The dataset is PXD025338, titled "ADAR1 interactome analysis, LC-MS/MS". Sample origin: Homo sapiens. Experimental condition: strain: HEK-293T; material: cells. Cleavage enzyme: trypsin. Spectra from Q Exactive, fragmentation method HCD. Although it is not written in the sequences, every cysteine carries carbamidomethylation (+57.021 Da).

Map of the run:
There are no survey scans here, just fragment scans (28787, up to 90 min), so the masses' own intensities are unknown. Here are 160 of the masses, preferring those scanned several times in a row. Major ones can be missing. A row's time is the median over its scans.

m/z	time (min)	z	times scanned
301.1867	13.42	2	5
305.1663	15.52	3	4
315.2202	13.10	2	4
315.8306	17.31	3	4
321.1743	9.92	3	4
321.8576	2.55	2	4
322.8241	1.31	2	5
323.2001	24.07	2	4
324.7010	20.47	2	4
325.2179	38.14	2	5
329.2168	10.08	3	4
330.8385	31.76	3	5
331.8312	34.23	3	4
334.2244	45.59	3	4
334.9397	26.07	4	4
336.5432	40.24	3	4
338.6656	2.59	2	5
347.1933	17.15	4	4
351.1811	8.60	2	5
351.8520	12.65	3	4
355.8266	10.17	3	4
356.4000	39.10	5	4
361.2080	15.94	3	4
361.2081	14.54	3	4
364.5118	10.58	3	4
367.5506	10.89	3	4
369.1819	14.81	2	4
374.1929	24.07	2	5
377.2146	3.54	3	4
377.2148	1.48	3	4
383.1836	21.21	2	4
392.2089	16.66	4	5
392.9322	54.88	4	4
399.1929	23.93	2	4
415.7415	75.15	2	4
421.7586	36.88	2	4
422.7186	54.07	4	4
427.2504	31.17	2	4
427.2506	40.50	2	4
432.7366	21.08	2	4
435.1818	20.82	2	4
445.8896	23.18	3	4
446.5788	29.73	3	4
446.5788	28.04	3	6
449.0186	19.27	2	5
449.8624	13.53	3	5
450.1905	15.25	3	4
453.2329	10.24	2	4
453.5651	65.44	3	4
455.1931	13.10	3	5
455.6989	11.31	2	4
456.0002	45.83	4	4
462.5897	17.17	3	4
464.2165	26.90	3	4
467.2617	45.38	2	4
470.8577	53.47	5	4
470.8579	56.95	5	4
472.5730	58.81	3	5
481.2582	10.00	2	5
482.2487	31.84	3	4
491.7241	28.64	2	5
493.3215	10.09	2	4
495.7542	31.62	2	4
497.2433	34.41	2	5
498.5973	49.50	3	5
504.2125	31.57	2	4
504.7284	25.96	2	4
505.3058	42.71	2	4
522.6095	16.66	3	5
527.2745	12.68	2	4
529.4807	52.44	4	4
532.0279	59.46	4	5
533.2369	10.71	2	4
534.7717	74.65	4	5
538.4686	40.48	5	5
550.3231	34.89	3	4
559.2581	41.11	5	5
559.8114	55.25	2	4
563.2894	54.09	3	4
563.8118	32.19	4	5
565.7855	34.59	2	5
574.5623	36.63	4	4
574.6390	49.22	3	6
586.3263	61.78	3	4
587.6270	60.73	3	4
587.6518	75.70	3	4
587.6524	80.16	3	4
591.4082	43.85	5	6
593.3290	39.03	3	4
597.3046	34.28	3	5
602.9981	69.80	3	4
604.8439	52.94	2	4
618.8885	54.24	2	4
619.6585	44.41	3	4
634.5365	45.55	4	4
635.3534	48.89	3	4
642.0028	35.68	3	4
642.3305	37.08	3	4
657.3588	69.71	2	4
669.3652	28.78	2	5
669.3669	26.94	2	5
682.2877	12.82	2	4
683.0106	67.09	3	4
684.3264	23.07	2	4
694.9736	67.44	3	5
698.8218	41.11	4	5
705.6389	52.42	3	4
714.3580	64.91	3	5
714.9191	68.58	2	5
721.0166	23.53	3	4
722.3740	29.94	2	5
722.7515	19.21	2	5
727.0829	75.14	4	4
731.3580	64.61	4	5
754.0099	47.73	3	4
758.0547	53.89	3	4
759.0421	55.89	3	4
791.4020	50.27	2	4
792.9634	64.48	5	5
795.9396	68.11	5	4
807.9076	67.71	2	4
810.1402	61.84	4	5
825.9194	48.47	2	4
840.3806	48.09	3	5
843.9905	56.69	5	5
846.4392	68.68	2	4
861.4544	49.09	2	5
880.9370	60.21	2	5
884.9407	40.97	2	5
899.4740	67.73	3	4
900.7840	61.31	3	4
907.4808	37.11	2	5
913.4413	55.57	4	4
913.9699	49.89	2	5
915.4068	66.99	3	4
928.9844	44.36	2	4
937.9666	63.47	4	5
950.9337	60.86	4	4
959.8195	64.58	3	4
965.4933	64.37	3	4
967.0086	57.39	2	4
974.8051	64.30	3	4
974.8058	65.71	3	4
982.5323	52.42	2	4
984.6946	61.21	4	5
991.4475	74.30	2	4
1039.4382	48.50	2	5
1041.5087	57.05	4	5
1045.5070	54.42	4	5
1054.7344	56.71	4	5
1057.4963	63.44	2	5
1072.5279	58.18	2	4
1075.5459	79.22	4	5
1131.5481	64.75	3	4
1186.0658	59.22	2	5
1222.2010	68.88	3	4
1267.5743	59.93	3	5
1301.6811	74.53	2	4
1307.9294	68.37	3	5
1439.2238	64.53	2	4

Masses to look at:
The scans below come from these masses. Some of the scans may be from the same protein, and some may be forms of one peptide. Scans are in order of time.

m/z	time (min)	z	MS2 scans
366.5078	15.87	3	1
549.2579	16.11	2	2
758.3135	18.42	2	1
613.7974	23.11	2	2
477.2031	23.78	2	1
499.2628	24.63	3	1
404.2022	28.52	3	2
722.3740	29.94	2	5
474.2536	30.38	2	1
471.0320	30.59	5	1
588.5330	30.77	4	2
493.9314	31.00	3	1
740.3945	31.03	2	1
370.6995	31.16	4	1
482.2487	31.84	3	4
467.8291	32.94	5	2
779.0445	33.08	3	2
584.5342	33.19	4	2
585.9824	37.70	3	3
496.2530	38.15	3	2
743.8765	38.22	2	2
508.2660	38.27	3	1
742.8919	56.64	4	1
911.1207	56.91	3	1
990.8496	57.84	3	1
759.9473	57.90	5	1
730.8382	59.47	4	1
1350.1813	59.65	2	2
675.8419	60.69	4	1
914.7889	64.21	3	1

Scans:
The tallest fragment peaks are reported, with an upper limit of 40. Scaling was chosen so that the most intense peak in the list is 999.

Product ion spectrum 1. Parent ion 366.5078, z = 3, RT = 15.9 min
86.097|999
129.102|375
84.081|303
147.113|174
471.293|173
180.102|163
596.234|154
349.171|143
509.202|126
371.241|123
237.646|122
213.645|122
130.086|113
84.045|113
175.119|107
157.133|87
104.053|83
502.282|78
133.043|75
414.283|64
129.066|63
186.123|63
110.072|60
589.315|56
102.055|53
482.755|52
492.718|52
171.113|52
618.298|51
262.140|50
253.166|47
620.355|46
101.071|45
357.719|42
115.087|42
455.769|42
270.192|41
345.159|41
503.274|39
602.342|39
Putative peptide: LRTMSCSDK [high, 99%]
Source protein: Double-stranded RNA-specific adenosine deaminase (ADAR, P55265)
Matched peaks: immonium K-NH3 = 84.08 | immonium L/I = 86.10 | immonium M = 104.05 | y1-H2O = 129.10 | y1-NH3 = 130.09 | immonium C(cam) = 133.04 | y1 = 147.11 | b3^2 = 186.12 | b2-NH3 = 253.17 | y2 = 262.14 | b2 = 270.19 | y3 = 349.17 | b3 = 371.24 | y8^2 = 492.72 | b4 = 502.28 | y4 = 509.20 | b5 = 589.32 | y5 = 596.23

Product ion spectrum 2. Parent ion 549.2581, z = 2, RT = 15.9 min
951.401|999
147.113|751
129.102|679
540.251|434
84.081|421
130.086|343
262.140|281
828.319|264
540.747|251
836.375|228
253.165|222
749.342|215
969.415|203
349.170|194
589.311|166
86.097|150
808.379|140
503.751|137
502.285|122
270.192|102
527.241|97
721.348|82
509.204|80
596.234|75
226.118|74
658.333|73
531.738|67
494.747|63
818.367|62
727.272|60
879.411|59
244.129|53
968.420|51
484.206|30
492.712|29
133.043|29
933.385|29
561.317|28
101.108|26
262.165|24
The same neutral mass as scan 1, at another charge and at about the same time. Shared peaks include that scan's b4, b5, y1, y2, y3, y4, y5 and y8^2.
Putative peptide: LRTMSCSDK [high, 99%]
Source protein: Double-stranded RNA-specific adenosine deaminase (ADAR, P55265)
Matched peaks: immonium K-NH3 = 84.08 | immonium L/I = 86.10 | immonium K = 101.11 | y1-H2O = 129.10 | y1-NH3 = 130.09 | immonium C(cam) = 133.04 | y1 = 147.11 | y2-H2O = 244.13 | b2-NH3 = 253.17 | y2 = 262.14 | b2 = 270.19 | y3 = 349.17 | y8-NH3^2 = 484.21 | y8^2 = 492.71 | b4 = 502.29 | y4 = 509.20 | prec-H2O^2 = 540.25 | prec-NH3^2 = 540.75 | a5 = 561.32 | b5 = 589.31 | y5 = 596.23 | a6 = 721.35 | y6 = 727.27 | b6 = 749.34 | a7 = 808.38 | b7-H2O = 818.37 | y7 = 828.32 | b7 = 836.38 | b8-H2O = 933.39 | b8 = 951.40

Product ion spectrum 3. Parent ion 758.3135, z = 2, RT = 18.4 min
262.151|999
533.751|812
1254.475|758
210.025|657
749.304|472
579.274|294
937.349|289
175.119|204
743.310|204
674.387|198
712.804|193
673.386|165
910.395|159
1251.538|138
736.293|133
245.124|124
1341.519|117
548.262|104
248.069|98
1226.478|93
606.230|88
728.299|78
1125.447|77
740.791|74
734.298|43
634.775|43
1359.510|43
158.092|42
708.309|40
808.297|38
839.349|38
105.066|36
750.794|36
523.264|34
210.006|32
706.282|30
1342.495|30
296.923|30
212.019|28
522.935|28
Putative peptide: SCSDRAMESTESR [high, 99%]
Source protein: Double-stranded RNA-specific adenosine deaminase (ADAR, P55265)
Matched peaks: y1-NH3 = 158.09 | y1 = 175.12 | y2-NH3 = 245.12 | b2 = 248.07 | y2 = 262.15 | y9^2 = 533.75 | y5 = 579.27 | b5 = 606.23 | y11^2 = 634.78 | y12-NH3^2 = 706.28 | y6 = 708.31 | prec-H2O^2 = 749.30 | b7 = 808.30 | y7 = 839.35 | y8 = 910.40 | b8 = 937.35 | b10 = 1125.45 | a11 = 1226.48 | y11-NH3 = 1251.54 | b11 = 1254.48 | b12 = 1341.52

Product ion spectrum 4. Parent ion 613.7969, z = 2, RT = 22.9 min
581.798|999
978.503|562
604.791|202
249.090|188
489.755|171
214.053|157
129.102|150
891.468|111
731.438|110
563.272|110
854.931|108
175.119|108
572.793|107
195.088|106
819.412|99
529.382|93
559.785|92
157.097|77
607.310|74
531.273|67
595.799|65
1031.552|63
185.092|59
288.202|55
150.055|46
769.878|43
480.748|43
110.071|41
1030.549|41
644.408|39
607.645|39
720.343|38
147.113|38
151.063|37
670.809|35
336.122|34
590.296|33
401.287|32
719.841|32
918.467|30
Putative peptide: TM[+15.9949]SCSDKILR [high, 99%]
Source protein: Double-stranded RNA-specific adenosine deaminase (ADAR, P55265)
Matched peaks: y1 = 175.12 | b2-CH4SO = 185.09 | b2 = 249.09 | y2 = 288.20 | b3 = 336.12 | y3 = 401.29 | y8-H2O^2 = 480.75 | y8^2 = 489.76 | y4 = 529.38 | y9-CH4SO^2 = 531.27 | y9^2 = 563.27 | prec-CH4SO^2 = 581.80 | prec-H2O^2 = 604.79 | y5 = 644.41 | y6 = 731.44 | y7 = 891.47 | y8 = 978.50

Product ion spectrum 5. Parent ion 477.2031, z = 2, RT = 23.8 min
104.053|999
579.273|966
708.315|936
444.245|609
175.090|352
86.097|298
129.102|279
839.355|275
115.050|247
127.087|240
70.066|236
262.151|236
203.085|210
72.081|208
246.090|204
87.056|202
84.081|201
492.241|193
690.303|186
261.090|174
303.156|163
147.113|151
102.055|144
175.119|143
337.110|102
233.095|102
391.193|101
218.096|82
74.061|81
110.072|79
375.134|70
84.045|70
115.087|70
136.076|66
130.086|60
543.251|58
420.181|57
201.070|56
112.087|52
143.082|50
Compared with scan 3, this peptide measures about 562.22 Da lighter. Shared peaks include scan 3's y1, y2, y5, y6 and y7. Moved by the same mass: scan 3's b8 to 375.13 (b3 here).
Putative peptide: [+43.0058]-AMESTESR [fairly high, 85%]
Source protein: Double-stranded RNA-specific adenosine deaminase (ADAR, P55265)
Matched peaks: immonium T = 74.06 | immonium E-H2O = 84.05 | a1 = 87.06 | immonium E = 102.06 | immonium M = 104.05 | immonium R-NH3 = 112.09 | b1 = 115.05 | y1 = 175.12 | a2 = 218.10 | internal-ME-CO = 233.10 | b2 = 246.09 | internal-ME = 261.09 | y2 = 262.15 | b3 = 375.13 | y3 = 391.19 | y7^2 = 420.18 | y4 = 492.24 | y5 = 579.27 | y6-H2O = 690.30 | y6 = 708.32 | y7 = 839.36

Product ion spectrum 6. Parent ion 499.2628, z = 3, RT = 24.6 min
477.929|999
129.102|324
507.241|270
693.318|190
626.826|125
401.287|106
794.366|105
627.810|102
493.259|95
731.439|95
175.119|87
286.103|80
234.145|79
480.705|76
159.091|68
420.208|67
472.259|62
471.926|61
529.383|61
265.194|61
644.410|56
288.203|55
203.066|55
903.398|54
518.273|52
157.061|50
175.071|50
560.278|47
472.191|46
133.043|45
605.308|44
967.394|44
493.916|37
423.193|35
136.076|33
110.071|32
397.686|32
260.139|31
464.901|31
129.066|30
Against scan 4, this peptide measures about 269.19 Da heavier. The peaks in common include that scan's y1, y2, y3, y4, y5 and y6. Shifted by that mass: scan 4's b2 to 518.27 (b4 here), b3 to 605.31 (b5 here).
Putative peptide: LRTM[+15.9949]SCSDKILR [high, 99%]
Source protein: Double-stranded RNA-specific adenosine deaminase (ADAR, P55265)
Matched peaks: immonium C(cam) = 133.04 | y1 = 175.12 | y4^2 = 265.19 | y2 = 288.20 | y3 = 401.29 | prec-CH4SO^3 = 477.93 | prec-H2O^3 = 493.26 | b4 = 518.27 | y4 = 529.38 | b5 = 605.31 | y5 = 644.41 | y6 = 731.44 | b8-CH4SO = 903.40 | b8 = 967.39

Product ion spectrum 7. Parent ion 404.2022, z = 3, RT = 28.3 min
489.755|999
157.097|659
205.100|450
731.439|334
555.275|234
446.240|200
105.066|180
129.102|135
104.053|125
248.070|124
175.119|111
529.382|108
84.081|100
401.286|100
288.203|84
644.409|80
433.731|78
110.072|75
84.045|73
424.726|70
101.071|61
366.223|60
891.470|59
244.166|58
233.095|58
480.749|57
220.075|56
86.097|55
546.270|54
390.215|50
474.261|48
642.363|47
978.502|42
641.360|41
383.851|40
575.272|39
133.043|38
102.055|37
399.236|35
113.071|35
Relative to scan 4, this peptide measures about 15.99 Da lighter. The peaks in common include that scan's y2, y3, y4, y5, y6, y7, y8 and y8^2. Shifted by that mass, divided by the ion's charge: scan 4's b2 to 233.10, y9^2 to 555.28.
Putative peptide: TMSCSDKILR [high, 99%]
Source protein: Double-stranded RNA-specific adenosine deaminase (ADAR, P55265)
Matched peaks: immonium K-NH3 = 84.08 | immonium L/I = 86.10 | immonium M = 104.05 | immonium C(cam) = 133.04 | y1 = 175.12 | a2 = 205.10 | internal-SC-CO = 220.08 | b2 = 233.10 | internal-SC = 248.07 | y2 = 288.20 | y6^2 = 366.22 | y3 = 401.29 | y7^2 = 446.24 | y8-H2O^2 = 480.75 | y8^2 = 489.76 | y4 = 529.38 | y9-H2O^2 = 546.27 | y9^2 = 555.28 | y5 = 644.41 | y6 = 731.44 | y7 = 891.47 | y8 = 978.50

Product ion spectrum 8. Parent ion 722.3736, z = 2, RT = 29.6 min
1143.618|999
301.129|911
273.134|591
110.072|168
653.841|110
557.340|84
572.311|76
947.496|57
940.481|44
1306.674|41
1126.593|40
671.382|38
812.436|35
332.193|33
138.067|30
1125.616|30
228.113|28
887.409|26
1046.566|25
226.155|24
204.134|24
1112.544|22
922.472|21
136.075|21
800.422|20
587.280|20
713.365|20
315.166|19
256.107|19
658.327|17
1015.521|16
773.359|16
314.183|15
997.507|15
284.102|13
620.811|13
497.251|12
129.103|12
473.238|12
Putative peptide: HYPVFENPKQGK [high, 99%]
Source protein: Double-stranded RNA-specific adenosine deaminase (ADAR, P55265)
Matched peaks: immonium H = 110.07 | y1-H2O = 129.10 | immonium Y = 136.08 | y2 = 204.13 | internal-PK = 226.16 | a2 = 273.13 | b2 = 301.13 | y3-H2O = 314.18 | y3-NH3 = 315.17 | y3 = 332.19 | internal-PVFE = 473.24 | b4 = 497.25 | y5 = 557.34 | y10^2 = 572.31 | internal-PVFEN = 587.28 | b10^2 = 620.81 | y11^2 = 653.84 | y6 = 671.38 | prec-H2O^2 = 713.37 | b6 = 773.36 | y7 = 800.42 | b7 = 887.41 | y8 = 947.50 | y9 = 1046.57 | b9 = 1112.54 | y10-H2O = 1125.62 | y10-NH3 = 1126.59 | y10 = 1143.62 | y11 = 1306.67

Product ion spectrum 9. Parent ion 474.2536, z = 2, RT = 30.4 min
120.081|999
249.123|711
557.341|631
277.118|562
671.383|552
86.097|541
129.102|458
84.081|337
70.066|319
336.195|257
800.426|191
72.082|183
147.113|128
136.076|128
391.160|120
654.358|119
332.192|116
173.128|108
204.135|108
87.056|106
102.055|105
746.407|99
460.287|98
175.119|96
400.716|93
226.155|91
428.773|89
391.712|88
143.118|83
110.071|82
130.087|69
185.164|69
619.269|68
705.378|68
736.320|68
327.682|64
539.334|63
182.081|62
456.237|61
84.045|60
Against scan 8, the neutral mass is about 496.24 Da lighter. The peaks in common include scan 8's y2, y3, y5, y6 and y7. Moved by the same mass: scan 8's b6 to 277.12 (b2 here), b7 to 391.16 (b3 here).
Putative peptide: FENPKQGK [high, 99%]
Source protein: Double-stranded RNA-specific adenosine deaminase (ADAR, P55265)
Matched peaks: immonium P = 70.07 | immonium E-H2O = 84.05 | immonium K-NH3 = 84.08 | immonium N = 87.06 | immonium E = 102.06 | immonium F = 120.08 | y1-H2O = 129.10 | y1-NH3 = 130.09 | y1 = 147.11 | y2 = 204.14 | internal-PK = 226.16 | a2 = 249.12 | b2 = 277.12 | y6-NH3^2 = 327.68 | y3 = 332.19 | y6^2 = 336.20 | b3 = 391.16 | y7-H2O^2 = 391.71 | y7^2 = 400.72 | y4 = 460.29 | y5 = 557.34 | y6-NH3 = 654.36 | y6 = 671.38 | y7 = 800.43

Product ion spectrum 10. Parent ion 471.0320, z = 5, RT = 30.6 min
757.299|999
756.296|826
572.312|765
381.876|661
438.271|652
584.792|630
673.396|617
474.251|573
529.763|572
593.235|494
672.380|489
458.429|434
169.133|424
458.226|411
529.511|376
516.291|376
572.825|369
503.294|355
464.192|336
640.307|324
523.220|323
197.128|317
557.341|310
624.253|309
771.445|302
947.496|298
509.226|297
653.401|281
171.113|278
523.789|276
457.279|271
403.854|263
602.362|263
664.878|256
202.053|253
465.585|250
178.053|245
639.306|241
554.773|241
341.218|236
Compared with scan 8, the neutral mass is about 907.39 Da heavier. Recurring here: that scan's y5, y8 and y10^2.
Putative peptide: AM[+15.9949]ESTESRHYPVFENPKQGK [fairly high, 90%]
Source protein: Double-stranded RNA-specific adenosine deaminase (ADAR, P55265)
Matched peaks: y10^3 = 381.88 | prec-CH4SO^5 = 458.23 | prec-CH4SO^5 iso1 = 458.43 | y8^2 = 474.25 | b9^2 = 523.22 | y9^2 = 523.79 | y5 = 557.34 | y10^2 = 572.31 | y8 = 947.50

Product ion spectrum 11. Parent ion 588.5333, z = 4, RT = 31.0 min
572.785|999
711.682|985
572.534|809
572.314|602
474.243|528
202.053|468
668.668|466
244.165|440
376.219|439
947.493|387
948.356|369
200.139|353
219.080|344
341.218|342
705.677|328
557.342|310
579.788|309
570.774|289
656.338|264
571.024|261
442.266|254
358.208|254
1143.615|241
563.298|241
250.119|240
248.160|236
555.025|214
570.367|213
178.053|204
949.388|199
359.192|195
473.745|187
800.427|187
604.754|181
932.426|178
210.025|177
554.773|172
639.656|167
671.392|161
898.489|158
The same neutral mass as scan 10, at another charge and at about the same time. Shared peaks include that scan's y5, y8 and y10^2.
Putative peptide: AM[+15.9949]ESTESRHYPVFENPKQGK [fairly high, 90%]
Source protein: Double-stranded RNA-specific adenosine deaminase (ADAR, P55265)
Matched peaks: b2 = 219.08 | y5 = 557.34 | y10-H2O^2 = 563.30 | y19^4 = 570.77 | y19^4 iso1 = 571.02 | y10^2 = 572.31 | prec-CH4SO^4 = 572.53 | prec-CH4SO^4 iso1 = 572.79 | b10^2 = 604.75 | y16^3 = 639.66 | y17^3 = 668.67 | y6 = 671.39 | y18^3 = 711.68 | y7 = 800.43 | y8 = 947.49 | y10 = 1143.62

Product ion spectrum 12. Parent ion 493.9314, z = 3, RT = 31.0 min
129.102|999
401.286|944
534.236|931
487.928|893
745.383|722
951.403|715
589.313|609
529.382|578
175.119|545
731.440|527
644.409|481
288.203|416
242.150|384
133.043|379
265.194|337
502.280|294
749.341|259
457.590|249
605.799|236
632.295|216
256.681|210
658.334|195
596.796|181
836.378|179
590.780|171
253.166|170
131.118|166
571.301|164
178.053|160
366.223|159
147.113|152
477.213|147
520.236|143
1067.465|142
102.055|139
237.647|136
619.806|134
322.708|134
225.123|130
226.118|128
Relative to scan 6, this peptide measures about 15.99 Da lighter. Shared peaks include that scan's y1, y2, y3, y4, y4^2, y5 and y6. Moved by the same mass: scan 6's b4 to 502.28, b5 to 589.31, b8 to 951.40.
Putative peptide: LRTMSCSDKILR [high, 99%]
Source protein: Double-stranded RNA-specific adenosine deaminase (ADAR, P55265)
Matched peaks: immonium C(cam) = 133.04 | y1 = 175.12 | b2-NH3 = 253.17 | y4-NH3^2 = 256.68 | y4^2 = 265.19 | y2 = 288.20 | y5^2 = 322.71 | y6^2 = 366.22 | y3 = 401.29 | prec-H2O^3 = 487.93 | b4 = 502.28 | y4 = 529.38 | b5-H2O = 571.30 | b5 = 589.31 | b10^2 = 596.80 | y10^2 = 605.80 | y5 = 644.41 | y6 = 731.44 | b6 = 749.34 | b7 = 836.38 | b8 = 951.40

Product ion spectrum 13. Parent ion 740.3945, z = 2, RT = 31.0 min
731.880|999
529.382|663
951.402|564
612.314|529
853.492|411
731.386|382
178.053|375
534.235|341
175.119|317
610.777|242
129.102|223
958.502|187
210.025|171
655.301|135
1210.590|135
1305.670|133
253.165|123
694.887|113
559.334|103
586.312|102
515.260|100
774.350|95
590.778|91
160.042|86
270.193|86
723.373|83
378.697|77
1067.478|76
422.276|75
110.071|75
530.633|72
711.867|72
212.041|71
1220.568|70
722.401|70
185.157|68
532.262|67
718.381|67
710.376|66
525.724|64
Same neutral mass as scan 12, at another charge and at about the same time. The peaks in common include that scan's b8, y1 and y4.
Putative peptide: LRTMSCSDKILR [fairly high, 90%]
Source protein: Double-stranded RNA-specific adenosine deaminase (ADAR, P55265)
Matched peaks: y1 = 175.12 | b2-NH3 = 253.17 | b2 = 270.19 | y4 = 529.38 | prec-H2O^2 = 731.39 | prec-NH3^2 = 731.88 | b8 = 951.40 | y10 = 1210.59 | b11 = 1305.67

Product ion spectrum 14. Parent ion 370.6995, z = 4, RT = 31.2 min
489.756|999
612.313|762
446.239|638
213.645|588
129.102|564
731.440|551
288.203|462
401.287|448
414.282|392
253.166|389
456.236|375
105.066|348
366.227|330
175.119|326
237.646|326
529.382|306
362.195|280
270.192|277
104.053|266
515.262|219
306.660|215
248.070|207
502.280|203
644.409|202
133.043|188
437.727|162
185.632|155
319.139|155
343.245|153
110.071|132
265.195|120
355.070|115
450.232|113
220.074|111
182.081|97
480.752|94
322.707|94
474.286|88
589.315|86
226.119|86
Same neutral mass as scan 12, in a different charge state and at about the same time. The peaks in common include that scan's y2, y3, y4, y4^2, y5, y5^2, y6 and y6^2.
Putative peptide: LRTMSCSDKILR [high, 99%]
Source protein: Double-stranded RNA-specific adenosine deaminase (ADAR, P55265)
Matched peaks: immonium M = 104.05 | immonium C(cam) = 133.04 | y1 = 175.12 | internal-SC-CO = 220.07 | internal-SC = 248.07 | b2-NH3 = 253.17 | y4^2 = 265.20 | b2 = 270.19 | y2 = 288.20 | y5^2 = 322.71 | a3 = 343.25 | y6^2 = 366.23 | y3 = 401.29 | y7-NH3^2 = 437.73 | y7^2 = 446.24 | y11^3 = 456.24 | a4 = 474.29 | y8-H2O^2 = 480.75 | y8^2 = 489.76 | b4 = 502.28 | y4 = 529.38 | b5 = 589.32 | y5 = 644.41 | y6 = 731.44

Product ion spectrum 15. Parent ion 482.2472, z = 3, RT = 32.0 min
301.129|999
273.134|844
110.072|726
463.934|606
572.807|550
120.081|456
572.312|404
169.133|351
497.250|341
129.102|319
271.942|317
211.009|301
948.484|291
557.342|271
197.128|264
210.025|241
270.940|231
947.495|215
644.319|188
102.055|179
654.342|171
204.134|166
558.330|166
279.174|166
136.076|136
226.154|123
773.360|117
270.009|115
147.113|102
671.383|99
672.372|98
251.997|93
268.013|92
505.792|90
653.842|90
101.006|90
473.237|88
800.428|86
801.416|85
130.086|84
Compared with scan 8, this peptide measures about 0.99 Da heavier. Recurring here: that scan's b2, b4, b6, y2 and y5. Moved by the same mass, divided by the ion's charge: that scan's y6 to 672.37, y7 to 801.42, y8 to 948.48, y10^2 to 572.81, y11^2 to 654.34.
Putative peptide: HYPVFEN[+0.9840]PKQGK [fairly high, 85%] / HYPVFENPKQGK isolated at M+1 [very low, 10%]
Source protein: Double-stranded RNA-specific adenosine deaminase (ADAR, P55265)
Matched peaks for the first candidate: immonium E = 102.06 | immonium H = 110.07 | immonium F = 120.08 | y1-H2O = 129.10 | y1-NH3 = 130.09 | immonium Y = 136.08 | y1 = 147.11 | internal-PV-CO = 169.13 | internal-PV = 197.13 | y2 = 204.13 | internal-PK = 226.15 | a2 = 273.13 | y5^2 = 279.17 | b2 = 301.13 | internal-PVFE = 473.24 | b4 = 497.25 | y5 = 557.34 | y10^2 = 572.81 | b5 = 644.32 | y11^2 = 654.34 | y6 = 672.37 | b6 = 773.36 | y7 = 801.42 | y8 = 948.48

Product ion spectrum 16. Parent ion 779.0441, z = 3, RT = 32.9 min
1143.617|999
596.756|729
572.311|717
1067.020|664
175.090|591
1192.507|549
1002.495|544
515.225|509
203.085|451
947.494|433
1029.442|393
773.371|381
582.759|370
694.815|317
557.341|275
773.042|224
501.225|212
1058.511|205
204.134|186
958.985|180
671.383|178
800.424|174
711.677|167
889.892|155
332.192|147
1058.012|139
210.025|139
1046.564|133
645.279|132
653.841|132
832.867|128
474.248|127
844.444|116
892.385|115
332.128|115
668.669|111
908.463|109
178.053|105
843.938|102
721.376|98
Compared with scan 11, the neutral mass is about 15.99 Da lighter. Recurring here: scan 11's y5, y6, y7, y8, y10, y10^2 and y17^3. Shifted by that mass, divided by the ion's charge: scan 11's b2 to 203.09, b10^2 to 596.76.
Putative peptide: AMESTESRHYPVFENPKQGK [high, 98%]
Source protein: Double-stranded RNA-specific adenosine deaminase (ADAR, P55265)
Matched peaks: a2 = 175.09 | b2 = 203.09 | y2 = 204.13 | b3 = 332.13 | y3 = 332.19 | y8^2 = 474.25 | b9^2 = 515.23 | y5 = 557.34 | y10^2 = 572.31 | b10^2 = 596.76 | b11^2 = 645.28 | y11^2 = 653.84 | y17^3 = 668.67 | y6 = 671.38 | b12^2 = 694.82 | prec-H2O^3 = 773.04 | prec-NH3^3 = 773.37 | y7 = 800.42 | b14^2 = 832.87 | y14^2 = 843.94 | y14^2 iso1 = 844.44 | b15^2 = 889.89 | b8 = 892.39 | y15^2 = 908.46 | y8 = 947.49 | y16^2 = 958.99 | y17^2 = 1002.50 | b9 = 1029.44 | y9 = 1046.56 | y18-H2O^2 = 1058.01 | y18-NH3^2 = 1058.51 | y18^2 = 1067.02 | y10 = 1143.62 | b10 = 1192.51

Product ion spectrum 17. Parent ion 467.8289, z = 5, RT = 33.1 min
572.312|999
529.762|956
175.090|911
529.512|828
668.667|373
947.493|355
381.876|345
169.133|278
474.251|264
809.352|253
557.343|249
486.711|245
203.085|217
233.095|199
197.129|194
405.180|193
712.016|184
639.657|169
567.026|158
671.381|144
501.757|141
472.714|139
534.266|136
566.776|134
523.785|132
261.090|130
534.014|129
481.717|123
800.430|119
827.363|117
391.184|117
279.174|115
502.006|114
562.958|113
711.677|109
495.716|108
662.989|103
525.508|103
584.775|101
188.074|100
Same neutral mass as scan 16, in a different charge state and at about the same time. Shared peaks include scan 16's b2, y5, y6, y7, y8, y8^2, y10^2 and y17^3.
Putative peptide: AMESTESRHYPVFENPKQGK [high, 99%]
Source protein: Double-stranded RNA-specific adenosine deaminase (ADAR, P55265)
Matched peaks: internal-PV-CO = 169.13 | a2 = 175.09 | internal-PV = 197.13 | b2 = 203.09 | internal-ME-CO = 233.10 | internal-ME = 261.09 | y5^2 = 279.17 | y10^3 = 381.88 | y8^2 = 474.25 | y9^2 = 523.79 | y5 = 557.34 | y14^3 = 562.96 | y10^2 = 572.31 | y16^3 = 639.66 | y17^3 = 668.67 | y6 = 671.38 | y18^3 = 711.68 | y18^3 iso1 = 712.02 | y7 = 800.43 | y8 = 947.49

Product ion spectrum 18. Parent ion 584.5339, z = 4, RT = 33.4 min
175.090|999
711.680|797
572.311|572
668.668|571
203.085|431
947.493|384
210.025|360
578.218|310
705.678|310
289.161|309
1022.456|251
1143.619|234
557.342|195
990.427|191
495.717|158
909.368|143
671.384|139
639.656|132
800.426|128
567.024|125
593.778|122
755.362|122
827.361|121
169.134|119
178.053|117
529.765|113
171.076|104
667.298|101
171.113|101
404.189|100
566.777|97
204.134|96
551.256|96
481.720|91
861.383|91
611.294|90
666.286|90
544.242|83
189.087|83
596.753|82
The same neutral mass as scan 17, in a different charge state and at about the same time. Shared peaks include that scan's y5, y6, y7, y8, y10^2, y16^3, y17^3 and y18^3.
Putative peptide: AMESTESRHYPVFENPKQGK [high, 99%]
Source protein: Double-stranded RNA-specific adenosine deaminase (ADAR, P55265)
Matched peaks: internal-ST-H2O = 171.08 | a2 = 175.09 | internal-ST = 189.09 | b2 = 203.09 | y2 = 204.13 | y5 = 557.34 | y19^4 = 566.78 | y19^4 iso1 = 567.02 | y10^2 = 572.31 | b10^2 = 596.75 | y16^3 = 639.66 | y17^3 = 668.67 | y6 = 671.38 | y18^3 = 711.68 | y19^3 = 755.36 | y7 = 800.43 | y8 = 947.49 | y10 = 1143.62

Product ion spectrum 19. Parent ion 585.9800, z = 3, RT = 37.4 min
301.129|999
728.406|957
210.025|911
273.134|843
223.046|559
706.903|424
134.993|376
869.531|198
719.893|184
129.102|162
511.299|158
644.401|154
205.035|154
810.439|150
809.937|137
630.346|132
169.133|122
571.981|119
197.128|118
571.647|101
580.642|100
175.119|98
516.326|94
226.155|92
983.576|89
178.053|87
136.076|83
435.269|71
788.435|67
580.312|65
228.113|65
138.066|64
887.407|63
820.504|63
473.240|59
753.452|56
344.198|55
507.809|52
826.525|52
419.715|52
Against scan 8, the neutral mass is about 312.19 Da heavier. Recurring here: that scan's b2 and b7. Shifted by that mass, divided by the ion's charge: that scan's y2 to 516.33 (y4 here), y5 to 869.53 (y7 here), y6 to 983.58 (y8 here), y10^2 to 728.41 (y12^2 here), y11^2 to 809.94 (y13^2 here).
Putative peptide: HYPVFENPKQGK[+43.0058]LR [medium, 75%] / HYPVFENPK[+43.0058]QGKLR [very low, 10%]
The fragments leave the site open.
Source protein: Double-stranded RNA-specific adenosine deaminase (ADAR, P55265)
Matched peaks for the first candidate: immonium Y = 136.08 | internal-PV-CO = 169.13 | y1 = 175.12 | internal-PV = 197.13 | internal-PK = 226.16 | a2 = 273.13 | b2 = 301.13 | internal-PVF = 344.20 | y7^2 = 435.27 | internal-PVFE = 473.24 | y4 = 516.33 | y10^2 = 630.35 | y12-NH3^2 = 719.89 | y12^2 = 728.41 | y13^2 = 809.94 | y13^2 iso1 = 810.44 | y7 = 869.53 | b7 = 887.41 | y8 = 983.58

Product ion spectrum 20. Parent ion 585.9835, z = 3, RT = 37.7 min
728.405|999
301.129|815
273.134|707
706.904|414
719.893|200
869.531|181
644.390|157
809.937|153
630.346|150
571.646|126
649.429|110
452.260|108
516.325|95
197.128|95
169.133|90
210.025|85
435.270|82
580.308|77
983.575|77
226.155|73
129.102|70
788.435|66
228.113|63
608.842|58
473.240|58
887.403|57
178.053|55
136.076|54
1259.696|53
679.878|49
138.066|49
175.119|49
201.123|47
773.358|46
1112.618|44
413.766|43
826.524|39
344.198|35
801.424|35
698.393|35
Against scan 8, the neutral mass is about 312.20 Da heavier. Shared peaks include scan 8's b2, b6 and b7. Shifted by that mass: scan 8's y2 to 516.33 (y4 here), y3 to 644.39 (y5 here), y5 to 869.53 (y7 here), y6 to 983.58 (y8 here), y7 to 1112.62 (y9 here).
Putative peptide: HYPVFENPKQGK[+43.0058]LR [medium, 80%]
Source protein: Double-stranded RNA-specific adenosine deaminase (ADAR, P55265), if the peptide is right
Matched peaks: immonium Y = 136.08 | internal-PV-CO = 169.13 | y1 = 175.12 | internal-PV = 197.13 | internal-PK = 226.16 | a2 = 273.13 | b2 = 301.13 | internal-PVF = 344.20 | y7^2 = 435.27 | internal-PVFE = 473.24 | y4 = 516.33 | prec-NH3^3 = 580.31 | y10^2 = 630.35 | y5 = 644.39 | y11^2 = 679.88 | y12-NH3^2 = 719.89 | y12^2 = 728.41 | b6 = 773.36 | y13-NH3^2 = 801.42 | y13^2 = 809.94 | y7 = 869.53 | b7 = 887.40 | y8 = 983.58 | y9 = 1112.62 | y10 = 1259.70

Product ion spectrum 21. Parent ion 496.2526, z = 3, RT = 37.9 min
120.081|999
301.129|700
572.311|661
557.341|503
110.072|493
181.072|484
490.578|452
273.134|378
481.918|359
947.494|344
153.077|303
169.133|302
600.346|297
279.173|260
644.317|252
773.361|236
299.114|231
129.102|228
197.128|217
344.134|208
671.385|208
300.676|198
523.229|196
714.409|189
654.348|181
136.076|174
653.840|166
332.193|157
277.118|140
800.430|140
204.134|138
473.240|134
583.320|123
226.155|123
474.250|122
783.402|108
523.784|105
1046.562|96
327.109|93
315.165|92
Compared with scan 8, the neutral mass is about 43.00 Da heavier. Shared peaks include scan 8's y3, y5, y6, y7, y8, y9, y10^2 and y11^2. Moved by the same mass: scan 8's b2 to 344.13.
Putative peptide: [+43.0058]-HYPVFENPKQGK [fairly high, 90%]
Source protein: Double-stranded RNA-specific adenosine deaminase (ADAR, P55265)
Matched peaks: immonium H = 110.07 | immonium F = 120.08 | y1-H2O = 129.10 | immonium Y = 136.08 | a1 = 153.08 | internal-PV-CO = 169.13 | b1 = 181.07 | internal-PV = 197.13 | y2 = 204.13 | internal-PK = 226.16 | internal-FE = 277.12 | y5^2 = 279.17 | y3-NH3 = 315.17 | y3 = 332.19 | b2 = 344.13 | internal-PVFE = 473.24 | y8^2 = 474.25 | prec-NH3^3 = 490.58 | y9^2 = 523.78 | y5 = 557.34 | y10^2 = 572.31 | y11^2 = 653.84 | y11^2 iso1 = 654.35 | y6 = 671.39 | y7-NH3 = 783.40 | y7 = 800.43 | y8 = 947.49 | y9 = 1046.56

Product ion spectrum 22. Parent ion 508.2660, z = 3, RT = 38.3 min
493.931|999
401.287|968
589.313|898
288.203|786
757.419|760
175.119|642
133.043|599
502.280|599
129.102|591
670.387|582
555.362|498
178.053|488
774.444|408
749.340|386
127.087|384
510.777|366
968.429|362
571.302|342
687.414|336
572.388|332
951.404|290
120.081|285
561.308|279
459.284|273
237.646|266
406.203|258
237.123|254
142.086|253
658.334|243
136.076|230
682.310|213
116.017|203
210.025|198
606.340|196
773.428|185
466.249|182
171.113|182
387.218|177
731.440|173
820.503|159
Compared with scan 13, this peptide measures about 43.00 Da heavier. Shared peaks include that scan's b8 and y1. Moved by the same mass: that scan's y4 to 572.39.
Putative peptide: LRTMSCSDK[+43.0058]ILR [fairly high, 90%]
Source protein: Double-stranded RNA-specific adenosine deaminase (ADAR, P55265)
Matched peaks: b2-NH3^2 = 127.09 | immonium C(cam) = 133.04 | y1 = 175.12 | y2 = 288.20 | y3 = 401.29 | b4 = 502.28 | y4-NH3 = 555.36 | b5-H2O = 571.30 | y4 = 572.39 | b5 = 589.31 | y5-NH3 = 670.39 | y5 = 687.41 | b6 = 749.34 | y6-NH3 = 757.42 | y6 = 774.44 | b8 = 951.40

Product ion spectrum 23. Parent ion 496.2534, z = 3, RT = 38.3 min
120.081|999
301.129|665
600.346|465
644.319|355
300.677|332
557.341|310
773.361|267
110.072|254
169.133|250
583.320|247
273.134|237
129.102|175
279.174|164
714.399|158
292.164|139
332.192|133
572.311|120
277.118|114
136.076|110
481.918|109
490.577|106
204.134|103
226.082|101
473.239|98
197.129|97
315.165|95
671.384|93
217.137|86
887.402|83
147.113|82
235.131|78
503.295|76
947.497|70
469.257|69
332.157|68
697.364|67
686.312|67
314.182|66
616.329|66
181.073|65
Against scan 8, the neutral mass is about 43.01 Da heavier. The peaks in common include scan 8's b2, b6, b7, y2 and y3. Moved by the same mass: that scan's y5 to 600.35.
Putative peptide: HYPVFENPK[+43.0058]QGK [fairly high, 90%]
Source protein: Double-stranded RNA-specific adenosine deaminase (ADAR, P55265)
Matched peaks: immonium H = 110.07 | immonium F = 120.08 | y1-H2O = 129.10 | immonium Y = 136.08 | y1 = 147.11 | internal-PV-CO = 169.13 | internal-PV = 197.13 | y2 = 204.13 | a2 = 273.13 | internal-FE = 277.12 | y5-NH3^2 = 292.16 | y5^2 = 300.68 | b2 = 301.13 | y3-H2O = 314.18 | y3-NH3 = 315.17 | y3 = 332.19 | internal-PVFE = 473.24 | prec-NH3^3 = 490.58 | y4 = 503.30 | y5-NH3 = 583.32 | y5 = 600.35 | b5 = 644.32 | y6-NH3 = 697.36 | b6 = 773.36 | b7 = 887.40

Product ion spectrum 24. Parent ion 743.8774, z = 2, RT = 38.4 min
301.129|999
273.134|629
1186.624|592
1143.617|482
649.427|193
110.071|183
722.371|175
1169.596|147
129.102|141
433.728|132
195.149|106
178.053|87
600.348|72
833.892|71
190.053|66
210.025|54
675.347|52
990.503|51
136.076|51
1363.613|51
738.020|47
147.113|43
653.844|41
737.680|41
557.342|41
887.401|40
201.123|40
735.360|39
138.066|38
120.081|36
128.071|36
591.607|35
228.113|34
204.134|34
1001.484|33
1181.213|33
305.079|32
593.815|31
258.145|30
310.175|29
The same neutral mass as scan 23, in a different charge state and at about the same time. Recurring here: that scan's b2, b7, y1, y2 and y5.
Putative peptide: HYPVFENPK[+43.0058]QGK [medium, 80%]
Source protein: Double-stranded RNA-specific adenosine deaminase (ADAR, P55265), if the peptide is right
Matched peaks: immonium H = 110.07 | immonium F = 120.08 | y1-H2O = 129.10 | immonium Y = 136.08 | y1 = 147.11 | y2 = 204.13 | a2 = 273.13 | b2 = 301.13 | y10^2 = 593.82 | y5 = 600.35 | y11^2 = 675.35 | prec-NH3^2 = 735.36 | b7 = 887.40 | y8 = 990.50 | y10-NH3 = 1169.60 | y10 = 1186.62

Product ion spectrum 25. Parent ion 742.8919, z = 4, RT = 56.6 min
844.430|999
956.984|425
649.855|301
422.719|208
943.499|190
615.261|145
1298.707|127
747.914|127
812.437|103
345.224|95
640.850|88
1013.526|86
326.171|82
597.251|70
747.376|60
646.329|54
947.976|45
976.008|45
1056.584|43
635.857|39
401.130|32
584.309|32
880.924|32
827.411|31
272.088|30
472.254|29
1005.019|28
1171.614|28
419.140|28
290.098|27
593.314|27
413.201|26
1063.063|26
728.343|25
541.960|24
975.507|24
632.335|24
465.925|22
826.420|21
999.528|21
Putative peptide: LRTKVENGEGTIPVESSDIVPTWDGIR [fairly high, 90%]
Source protein: Double-stranded RNA-specific adenosine deaminase (ADAR, P55265)
Matched peaks: internal-SSD-H2O = 272.09 | internal-SSD = 290.10 | internal-PVE = 326.17 | y3 = 345.22 | internal-PVES = 413.20 | internal-ESSD = 419.14 | y7^2 = 422.72 | b13^3 = 465.93 | y8^2 = 472.25 | b15^3 = 541.96 | b11-H2O^2 = 584.31 | b11^2 = 593.31 | internal-PVESSD = 615.26 | b12-H2O^2 = 640.85 | y5 = 646.33 | b12^2 = 649.86 | y6 = 747.38 | b14^2 = 747.91 | b15^2 = 812.44 | y7-H2O = 826.42 | y7-NH3 = 827.41 | y7 = 844.43 | y8 = 943.50 | b18-H2O^2 = 947.98 | b18^2 = 956.98 | b19-NH3^2 = 1005.02 | b19^2 = 1013.53 | y9 = 1056.58 | b20^2 = 1063.06 | y10 = 1171.61 | b12 = 1298.71

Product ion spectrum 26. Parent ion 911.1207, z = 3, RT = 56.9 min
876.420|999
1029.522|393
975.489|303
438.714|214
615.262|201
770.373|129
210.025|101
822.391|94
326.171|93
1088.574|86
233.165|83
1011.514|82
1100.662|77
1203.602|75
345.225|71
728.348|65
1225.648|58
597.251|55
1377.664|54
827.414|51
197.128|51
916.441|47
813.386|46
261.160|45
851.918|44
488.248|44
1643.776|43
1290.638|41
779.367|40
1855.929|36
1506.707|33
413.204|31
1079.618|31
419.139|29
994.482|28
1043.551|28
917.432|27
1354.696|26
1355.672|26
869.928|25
Putative peptide: TKVENGEGTIPVESSDIVPTW[+31.9898]DGIR [low, 40%]
Source protein: Double-stranded RNA-specific adenosine deaminase (ADAR, P55265), if the peptide is right
Matched peaks: internal-PV = 197.13 | internal-PVE = 326.17 | y3 = 345.23 | internal-PVES = 413.20 | internal-ESSD = 419.14 | y7^2 = 438.71 | y8^2 = 488.25 | internal-PVESSD = 615.26 | y6 = 779.37 | b16-H2O^2 = 813.39 | b16^2 = 822.39 | y15^2 = 851.92 | b17-H2O^2 = 869.93 | y7 = 876.42 | b9 = 916.44 | y8 = 975.49 | b10-H2O = 1011.51 | b10 = 1029.52 | y9 = 1088.57 | y10 = 1203.60 | b12 = 1225.65 | y11 = 1290.64 | b13 = 1354.70 | y12 = 1377.66 | y13 = 1506.71 | b16 = 1643.78 | b18 = 1855.93

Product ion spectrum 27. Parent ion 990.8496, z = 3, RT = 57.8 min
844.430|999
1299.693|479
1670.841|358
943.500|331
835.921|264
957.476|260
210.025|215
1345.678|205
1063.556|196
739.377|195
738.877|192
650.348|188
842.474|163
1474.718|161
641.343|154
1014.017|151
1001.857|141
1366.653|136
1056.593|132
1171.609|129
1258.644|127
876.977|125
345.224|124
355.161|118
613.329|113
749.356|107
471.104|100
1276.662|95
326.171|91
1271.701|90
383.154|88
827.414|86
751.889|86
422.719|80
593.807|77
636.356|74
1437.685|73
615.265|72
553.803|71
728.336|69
Putative peptide: LRTKVEN[+0.9840]GEGTIPVESSDIVPTWDGIR isolated at M+1 [fairly high, 90%]
Source protein: Double-stranded RNA-specific adenosine deaminase (ADAR, P55265)
Matched peaks: internal-PVE = 326.17 | y3 = 345.22 | y7^2 = 422.72 | b11^2 = 593.81 | internal-PVESSD = 615.27 | b12-H2O^2 = 641.34 | b12^2 = 650.35 | y15^2 = 835.92 | b7 = 842.47 | y7 = 844.43 | y8 = 943.50 | b18^2 = 957.48 | b19^2 = 1014.02 | y9 = 1056.59 | b20^2 = 1063.56 | y10 = 1171.61 | y11 = 1258.64 | a12 = 1271.70 | b12 = 1299.69 | y12 = 1345.68 | y13 = 1474.72 | y15 = 1670.84

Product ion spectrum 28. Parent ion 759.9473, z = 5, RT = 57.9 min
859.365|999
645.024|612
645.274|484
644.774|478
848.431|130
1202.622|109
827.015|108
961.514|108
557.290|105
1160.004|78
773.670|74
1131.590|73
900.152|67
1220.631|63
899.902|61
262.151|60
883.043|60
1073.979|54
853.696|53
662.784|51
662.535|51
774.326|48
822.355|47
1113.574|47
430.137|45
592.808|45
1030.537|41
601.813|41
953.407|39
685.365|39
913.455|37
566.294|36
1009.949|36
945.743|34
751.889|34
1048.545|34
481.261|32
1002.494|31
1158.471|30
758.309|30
Putative peptide: TVSFHLYISTAPCGDGALFDKSCSDRAMESTESR [fairly high, 90%]
Source protein: Double-stranded RNA-specific adenosine deaminase (ADAR, P55265)
Matched peaks: y2 = 262.15 | internal-PCGD = 430.14 | b8^2 = 481.26 | b10-H2O^2 = 566.29 | b11-H2O^2 = 601.81 | b6 = 685.37 | y13^2 = 758.31 | y21^3 = 773.67 | y14^2 = 822.36 | y22^3 = 827.02 | b7 = 848.43 | y23^3 = 859.37 | y24^3 = 883.04 | y26^3 = 945.74 | y16^2 = 953.41 | b8 = 961.51 | y17^2 = 1009.95 | b9-H2O = 1030.54 | b9 = 1048.55 | y19^2 = 1073.98 | b10-H2O = 1131.59 | y21^2 = 1160.00 | b11-H2O = 1202.62 | b11 = 1220.63

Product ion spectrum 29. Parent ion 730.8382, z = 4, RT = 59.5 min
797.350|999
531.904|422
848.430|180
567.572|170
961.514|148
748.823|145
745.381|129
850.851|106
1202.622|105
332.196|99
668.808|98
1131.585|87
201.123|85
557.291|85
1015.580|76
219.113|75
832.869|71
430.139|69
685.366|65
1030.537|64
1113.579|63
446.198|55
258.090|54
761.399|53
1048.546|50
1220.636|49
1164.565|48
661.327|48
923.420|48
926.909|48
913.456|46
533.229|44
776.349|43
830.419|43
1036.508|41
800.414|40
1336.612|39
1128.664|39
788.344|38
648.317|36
Putative peptide: TVSFHLYISTAP[+15.9949]CGDGALFDKSCSDR [very low, 30%]
Source protein: Double-stranded RNA-specific adenosine deaminase (ADAR, P55265), if the peptide is right
Matched peaks: b2 = 201.12 | internal-ALF = 332.20 | y15^3 = 567.57 | b6 = 685.37 | b7-H2O = 830.42 | b7 = 848.43 | y15^2 = 850.85 | b8 = 961.51 | b9-H2O = 1030.54 | b9 = 1048.55 | b10-H2O = 1131.59 | b11-H2O = 1202.62 | b11 = 1220.64

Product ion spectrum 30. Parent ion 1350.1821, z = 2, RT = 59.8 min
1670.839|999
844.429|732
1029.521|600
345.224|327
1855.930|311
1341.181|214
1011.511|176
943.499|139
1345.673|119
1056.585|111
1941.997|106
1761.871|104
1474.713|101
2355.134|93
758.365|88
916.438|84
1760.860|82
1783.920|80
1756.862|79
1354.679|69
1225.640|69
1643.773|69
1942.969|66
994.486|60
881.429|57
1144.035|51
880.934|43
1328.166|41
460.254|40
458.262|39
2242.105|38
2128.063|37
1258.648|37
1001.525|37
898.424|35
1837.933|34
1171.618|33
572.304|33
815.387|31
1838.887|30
Compared with scan 25, the neutral mass is about 269.19 Da lighter. The peaks in common include that scan's y3, y7, y8, y9 and y10. Moved by the same mass: scan 25's b12 to 1029.52 (b10 here).
Putative peptide: TKVENGEGTIPVESSDIVPTWDGIR [high, 99%]
Source protein: Double-stranded RNA-specific adenosine deaminase (ADAR, P55265)
Matched peaks: y3 = 345.22 | b4 = 458.26 | y4 = 460.25 | b5 = 572.30 | b7 = 758.37 | b8 = 815.39 | y7 = 844.43 | b9-H2O = 898.42 | b9 = 916.44 | y8 = 943.50 | a10 = 1001.53 | b10-H2O = 1011.51 | b10 = 1029.52 | y9 = 1056.59 | y10 = 1171.62 | b12 = 1225.64 | y11 = 1258.65 | prec-H2O^2 = 1341.18 | y12 = 1345.67 | b13 = 1354.68 | y13 = 1474.71 | b16 = 1643.77 | y15 = 1670.84 | b17 = 1756.86 | y16 = 1783.92 | b18-H2O = 1837.93 | b18-NH3 = 1838.89 | b18 = 1855.93 | y18 = 1942.00 | y20 = 2128.06 | y21 = 2242.11 | b22 = 2355.13

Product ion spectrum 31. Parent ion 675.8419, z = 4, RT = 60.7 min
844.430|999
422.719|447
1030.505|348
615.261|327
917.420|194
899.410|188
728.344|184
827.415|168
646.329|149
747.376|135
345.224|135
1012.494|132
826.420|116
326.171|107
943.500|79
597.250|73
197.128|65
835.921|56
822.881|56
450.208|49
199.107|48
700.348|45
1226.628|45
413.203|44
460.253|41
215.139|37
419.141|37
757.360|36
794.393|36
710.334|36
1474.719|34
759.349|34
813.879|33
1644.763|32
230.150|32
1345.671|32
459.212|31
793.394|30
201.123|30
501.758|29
Relative to scan 30, the neutral mass is about 0.99 Da heavier. Recurring here: that scan's y3, y4, y7, y8, y12 and y13. Moved by the same mass: scan 30's b7 to 759.35, b9 to 917.42, b10 to 1030.51, b12 to 1226.63, b16 to 1644.76.
Putative peptide: TKVEN[+0.9840]GEGTIPVESSDIVPTWDGIR [fairly high, 90%]
Source protein: Double-stranded RNA-specific adenosine deaminase (ADAR, P55265)
Matched peaks: internal-PV = 197.13 | internal-PT = 199.11 | internal-TI = 215.14 | b2 = 230.15 | internal-PVE = 326.17 | y3 = 345.22 | internal-PVES = 413.20 | internal-ESSD = 419.14 | y7^2 = 422.72 | b9-H2O^2 = 450.21 | b9^2 = 459.21 | y4 = 460.25 | internal-PVESSD = 615.26 | y5 = 646.33 | y6 = 747.38 | b7 = 759.35 | b16-H2O^2 = 813.88 | b16^2 = 822.88 | y7-H2O = 826.42 | y15^2 = 835.92 | y7 = 844.43 | b9-H2O = 899.41 | b9 = 917.42 | y8 = 943.50 | b10-H2O = 1012.49 | b10 = 1030.51 | b12 = 1226.63 | y12 = 1345.67 | y13 = 1474.72 | b16 = 1644.76

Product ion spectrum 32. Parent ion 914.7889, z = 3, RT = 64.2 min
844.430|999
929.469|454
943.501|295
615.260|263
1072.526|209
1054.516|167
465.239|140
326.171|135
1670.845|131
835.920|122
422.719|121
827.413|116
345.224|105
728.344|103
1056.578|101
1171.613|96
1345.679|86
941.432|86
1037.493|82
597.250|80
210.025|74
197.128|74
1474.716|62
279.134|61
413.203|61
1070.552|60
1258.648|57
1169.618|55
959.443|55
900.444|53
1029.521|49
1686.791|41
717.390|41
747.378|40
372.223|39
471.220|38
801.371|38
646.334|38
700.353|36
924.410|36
Against scan 30, this peptide measures about 43.00 Da heavier. Recurring here: scan 30's y7, y8, y9, y10, y11, y12, y13 and y15. Moved by the same mass: that scan's b7 to 801.37, b9 to 959.44, b10 to 1072.53, b16 to 1686.79.
Putative peptide: [+43.0058]-TKVENGEGTIPVESSDIVPTWDGIR [medium, 70%] / TK[+43.0058]VENGEGTIPVESSDIVPTWDGIR [very low, 15%]
The fragments leave the site open.
Source protein: Double-stranded RNA-specific adenosine deaminase (ADAR, P55265)
Matched peaks for the first candidate: internal-PV = 197.13 | internal-PVE = 326.17 | y3 = 345.22 | b3 = 372.22 | internal-PVES = 413.20 | y7^2 = 422.72 | b9-H2O^2 = 471.22 | internal-PVESSD = 615.26 | y5 = 646.33 | y6 = 747.38 | b7 = 801.37 | y7-NH3 = 827.41 | y15^2 = 835.92 | y7 = 844.43 | b17^2 = 900.44 | b9-H2O = 941.43 | y8 = 943.50 | b9 = 959.44 | b10-H2O = 1054.52 | y9 = 1056.58 | b10 = 1072.53 | y10 = 1171.61 | y11 = 1258.65 | y12 = 1345.68 | y13 = 1474.72 | y15 = 1670.85 | b16 = 1686.79

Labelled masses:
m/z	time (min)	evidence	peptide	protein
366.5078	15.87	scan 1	LRTMSCSDK	ADAR
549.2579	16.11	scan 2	LRTMSCSDK	ADAR
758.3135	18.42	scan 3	SCSDRAMESTESR	ADAR
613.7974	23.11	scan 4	TM[+15.9949]SCSDKILR	ADAR
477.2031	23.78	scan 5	[+43.0058]-AMESTESR	ADAR
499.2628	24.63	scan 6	LRTM[+15.9949]SCSDKILR	ADAR
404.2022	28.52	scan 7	TMSCSDKILR	ADAR
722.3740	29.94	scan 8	HYPVFENPKQGK	ADAR
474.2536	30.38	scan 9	FENPKQGK	ADAR
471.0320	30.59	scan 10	AM[+15.9949]ESTESRHYPVFENPKQGK	ADAR
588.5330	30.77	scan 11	AM[+15.9949]ESTESRHYPVFENPKQGK	ADAR
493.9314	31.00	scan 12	LRTMSCSDKILR	ADAR
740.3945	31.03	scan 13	LRTMSCSDKILR	ADAR
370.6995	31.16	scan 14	LRTMSCSDKILR	ADAR
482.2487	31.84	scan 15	HYPVFEN[+0.9840]PKQGK (modification uncertain)	ADAR
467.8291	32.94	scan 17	AMESTESRHYPVFENPKQGK	ADAR
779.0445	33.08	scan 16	AMESTESRHYPVFENPKQGK	ADAR
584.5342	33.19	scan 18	AMESTESRHYPVFENPKQGK	ADAR
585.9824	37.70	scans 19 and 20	HYPVFENPKQGK[+43.0058]LR (uncertain)	ADAR, if the peptide is right
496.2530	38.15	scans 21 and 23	HYPVFENPK[+43.0058]QGK	ADAR
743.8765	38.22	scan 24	HYPVFENPK[+43.0058]QGK (uncertain)	ADAR, if the peptide is right
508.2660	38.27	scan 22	LRTMSCSDK[+43.0058]ILR	ADAR
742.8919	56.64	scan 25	LRTKVENGEGTIPVESSDIVPTWDGIR	ADAR
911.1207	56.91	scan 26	TKVENGEGTIPVESSDIVPTW[+31.9898]DGIR (only a guess)	ADAR, if the peptide is right
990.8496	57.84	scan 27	LRTKVEN[+0.9840]GEGTIPVESSDIVPTWDGIR isolated at M+1	ADAR
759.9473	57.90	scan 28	TVSFHLYISTAPCGDGALFDKSCSDRAMESTESR	ADAR
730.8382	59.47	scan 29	TVSFHLYISTAP[+15.9949]CGDGALFDKSCSDR (only a guess)	ADAR, if the peptide is right
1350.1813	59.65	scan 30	TKVENGEGTIPVESSDIVPTWDGIR	ADAR
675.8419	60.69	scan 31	TKVEN[+0.9840]GEGTIPVESSDIVPTWDGIR	ADAR
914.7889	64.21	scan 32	[+43.0058]-TKVENGEGTIPVESSDIVPTWDGIR (site uncertain)	ADAR

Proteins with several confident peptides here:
- Scans 1, 2, 3, 4, 5, 6, 7, 8, 9, 10, 11, 12, 13, 14, 15, 16, 17, 18, 19, 21, 22, 23, 25, 27, 28, 30, 31 and 32: 12 peptides of Double-stranded RNA-specific adenosine deaminase (ADAR, P55265). These scans cover residues 954-1026 and 1031-1042 of its 1226 residues. Scans 20, 24, 26 and 29 may belong here too.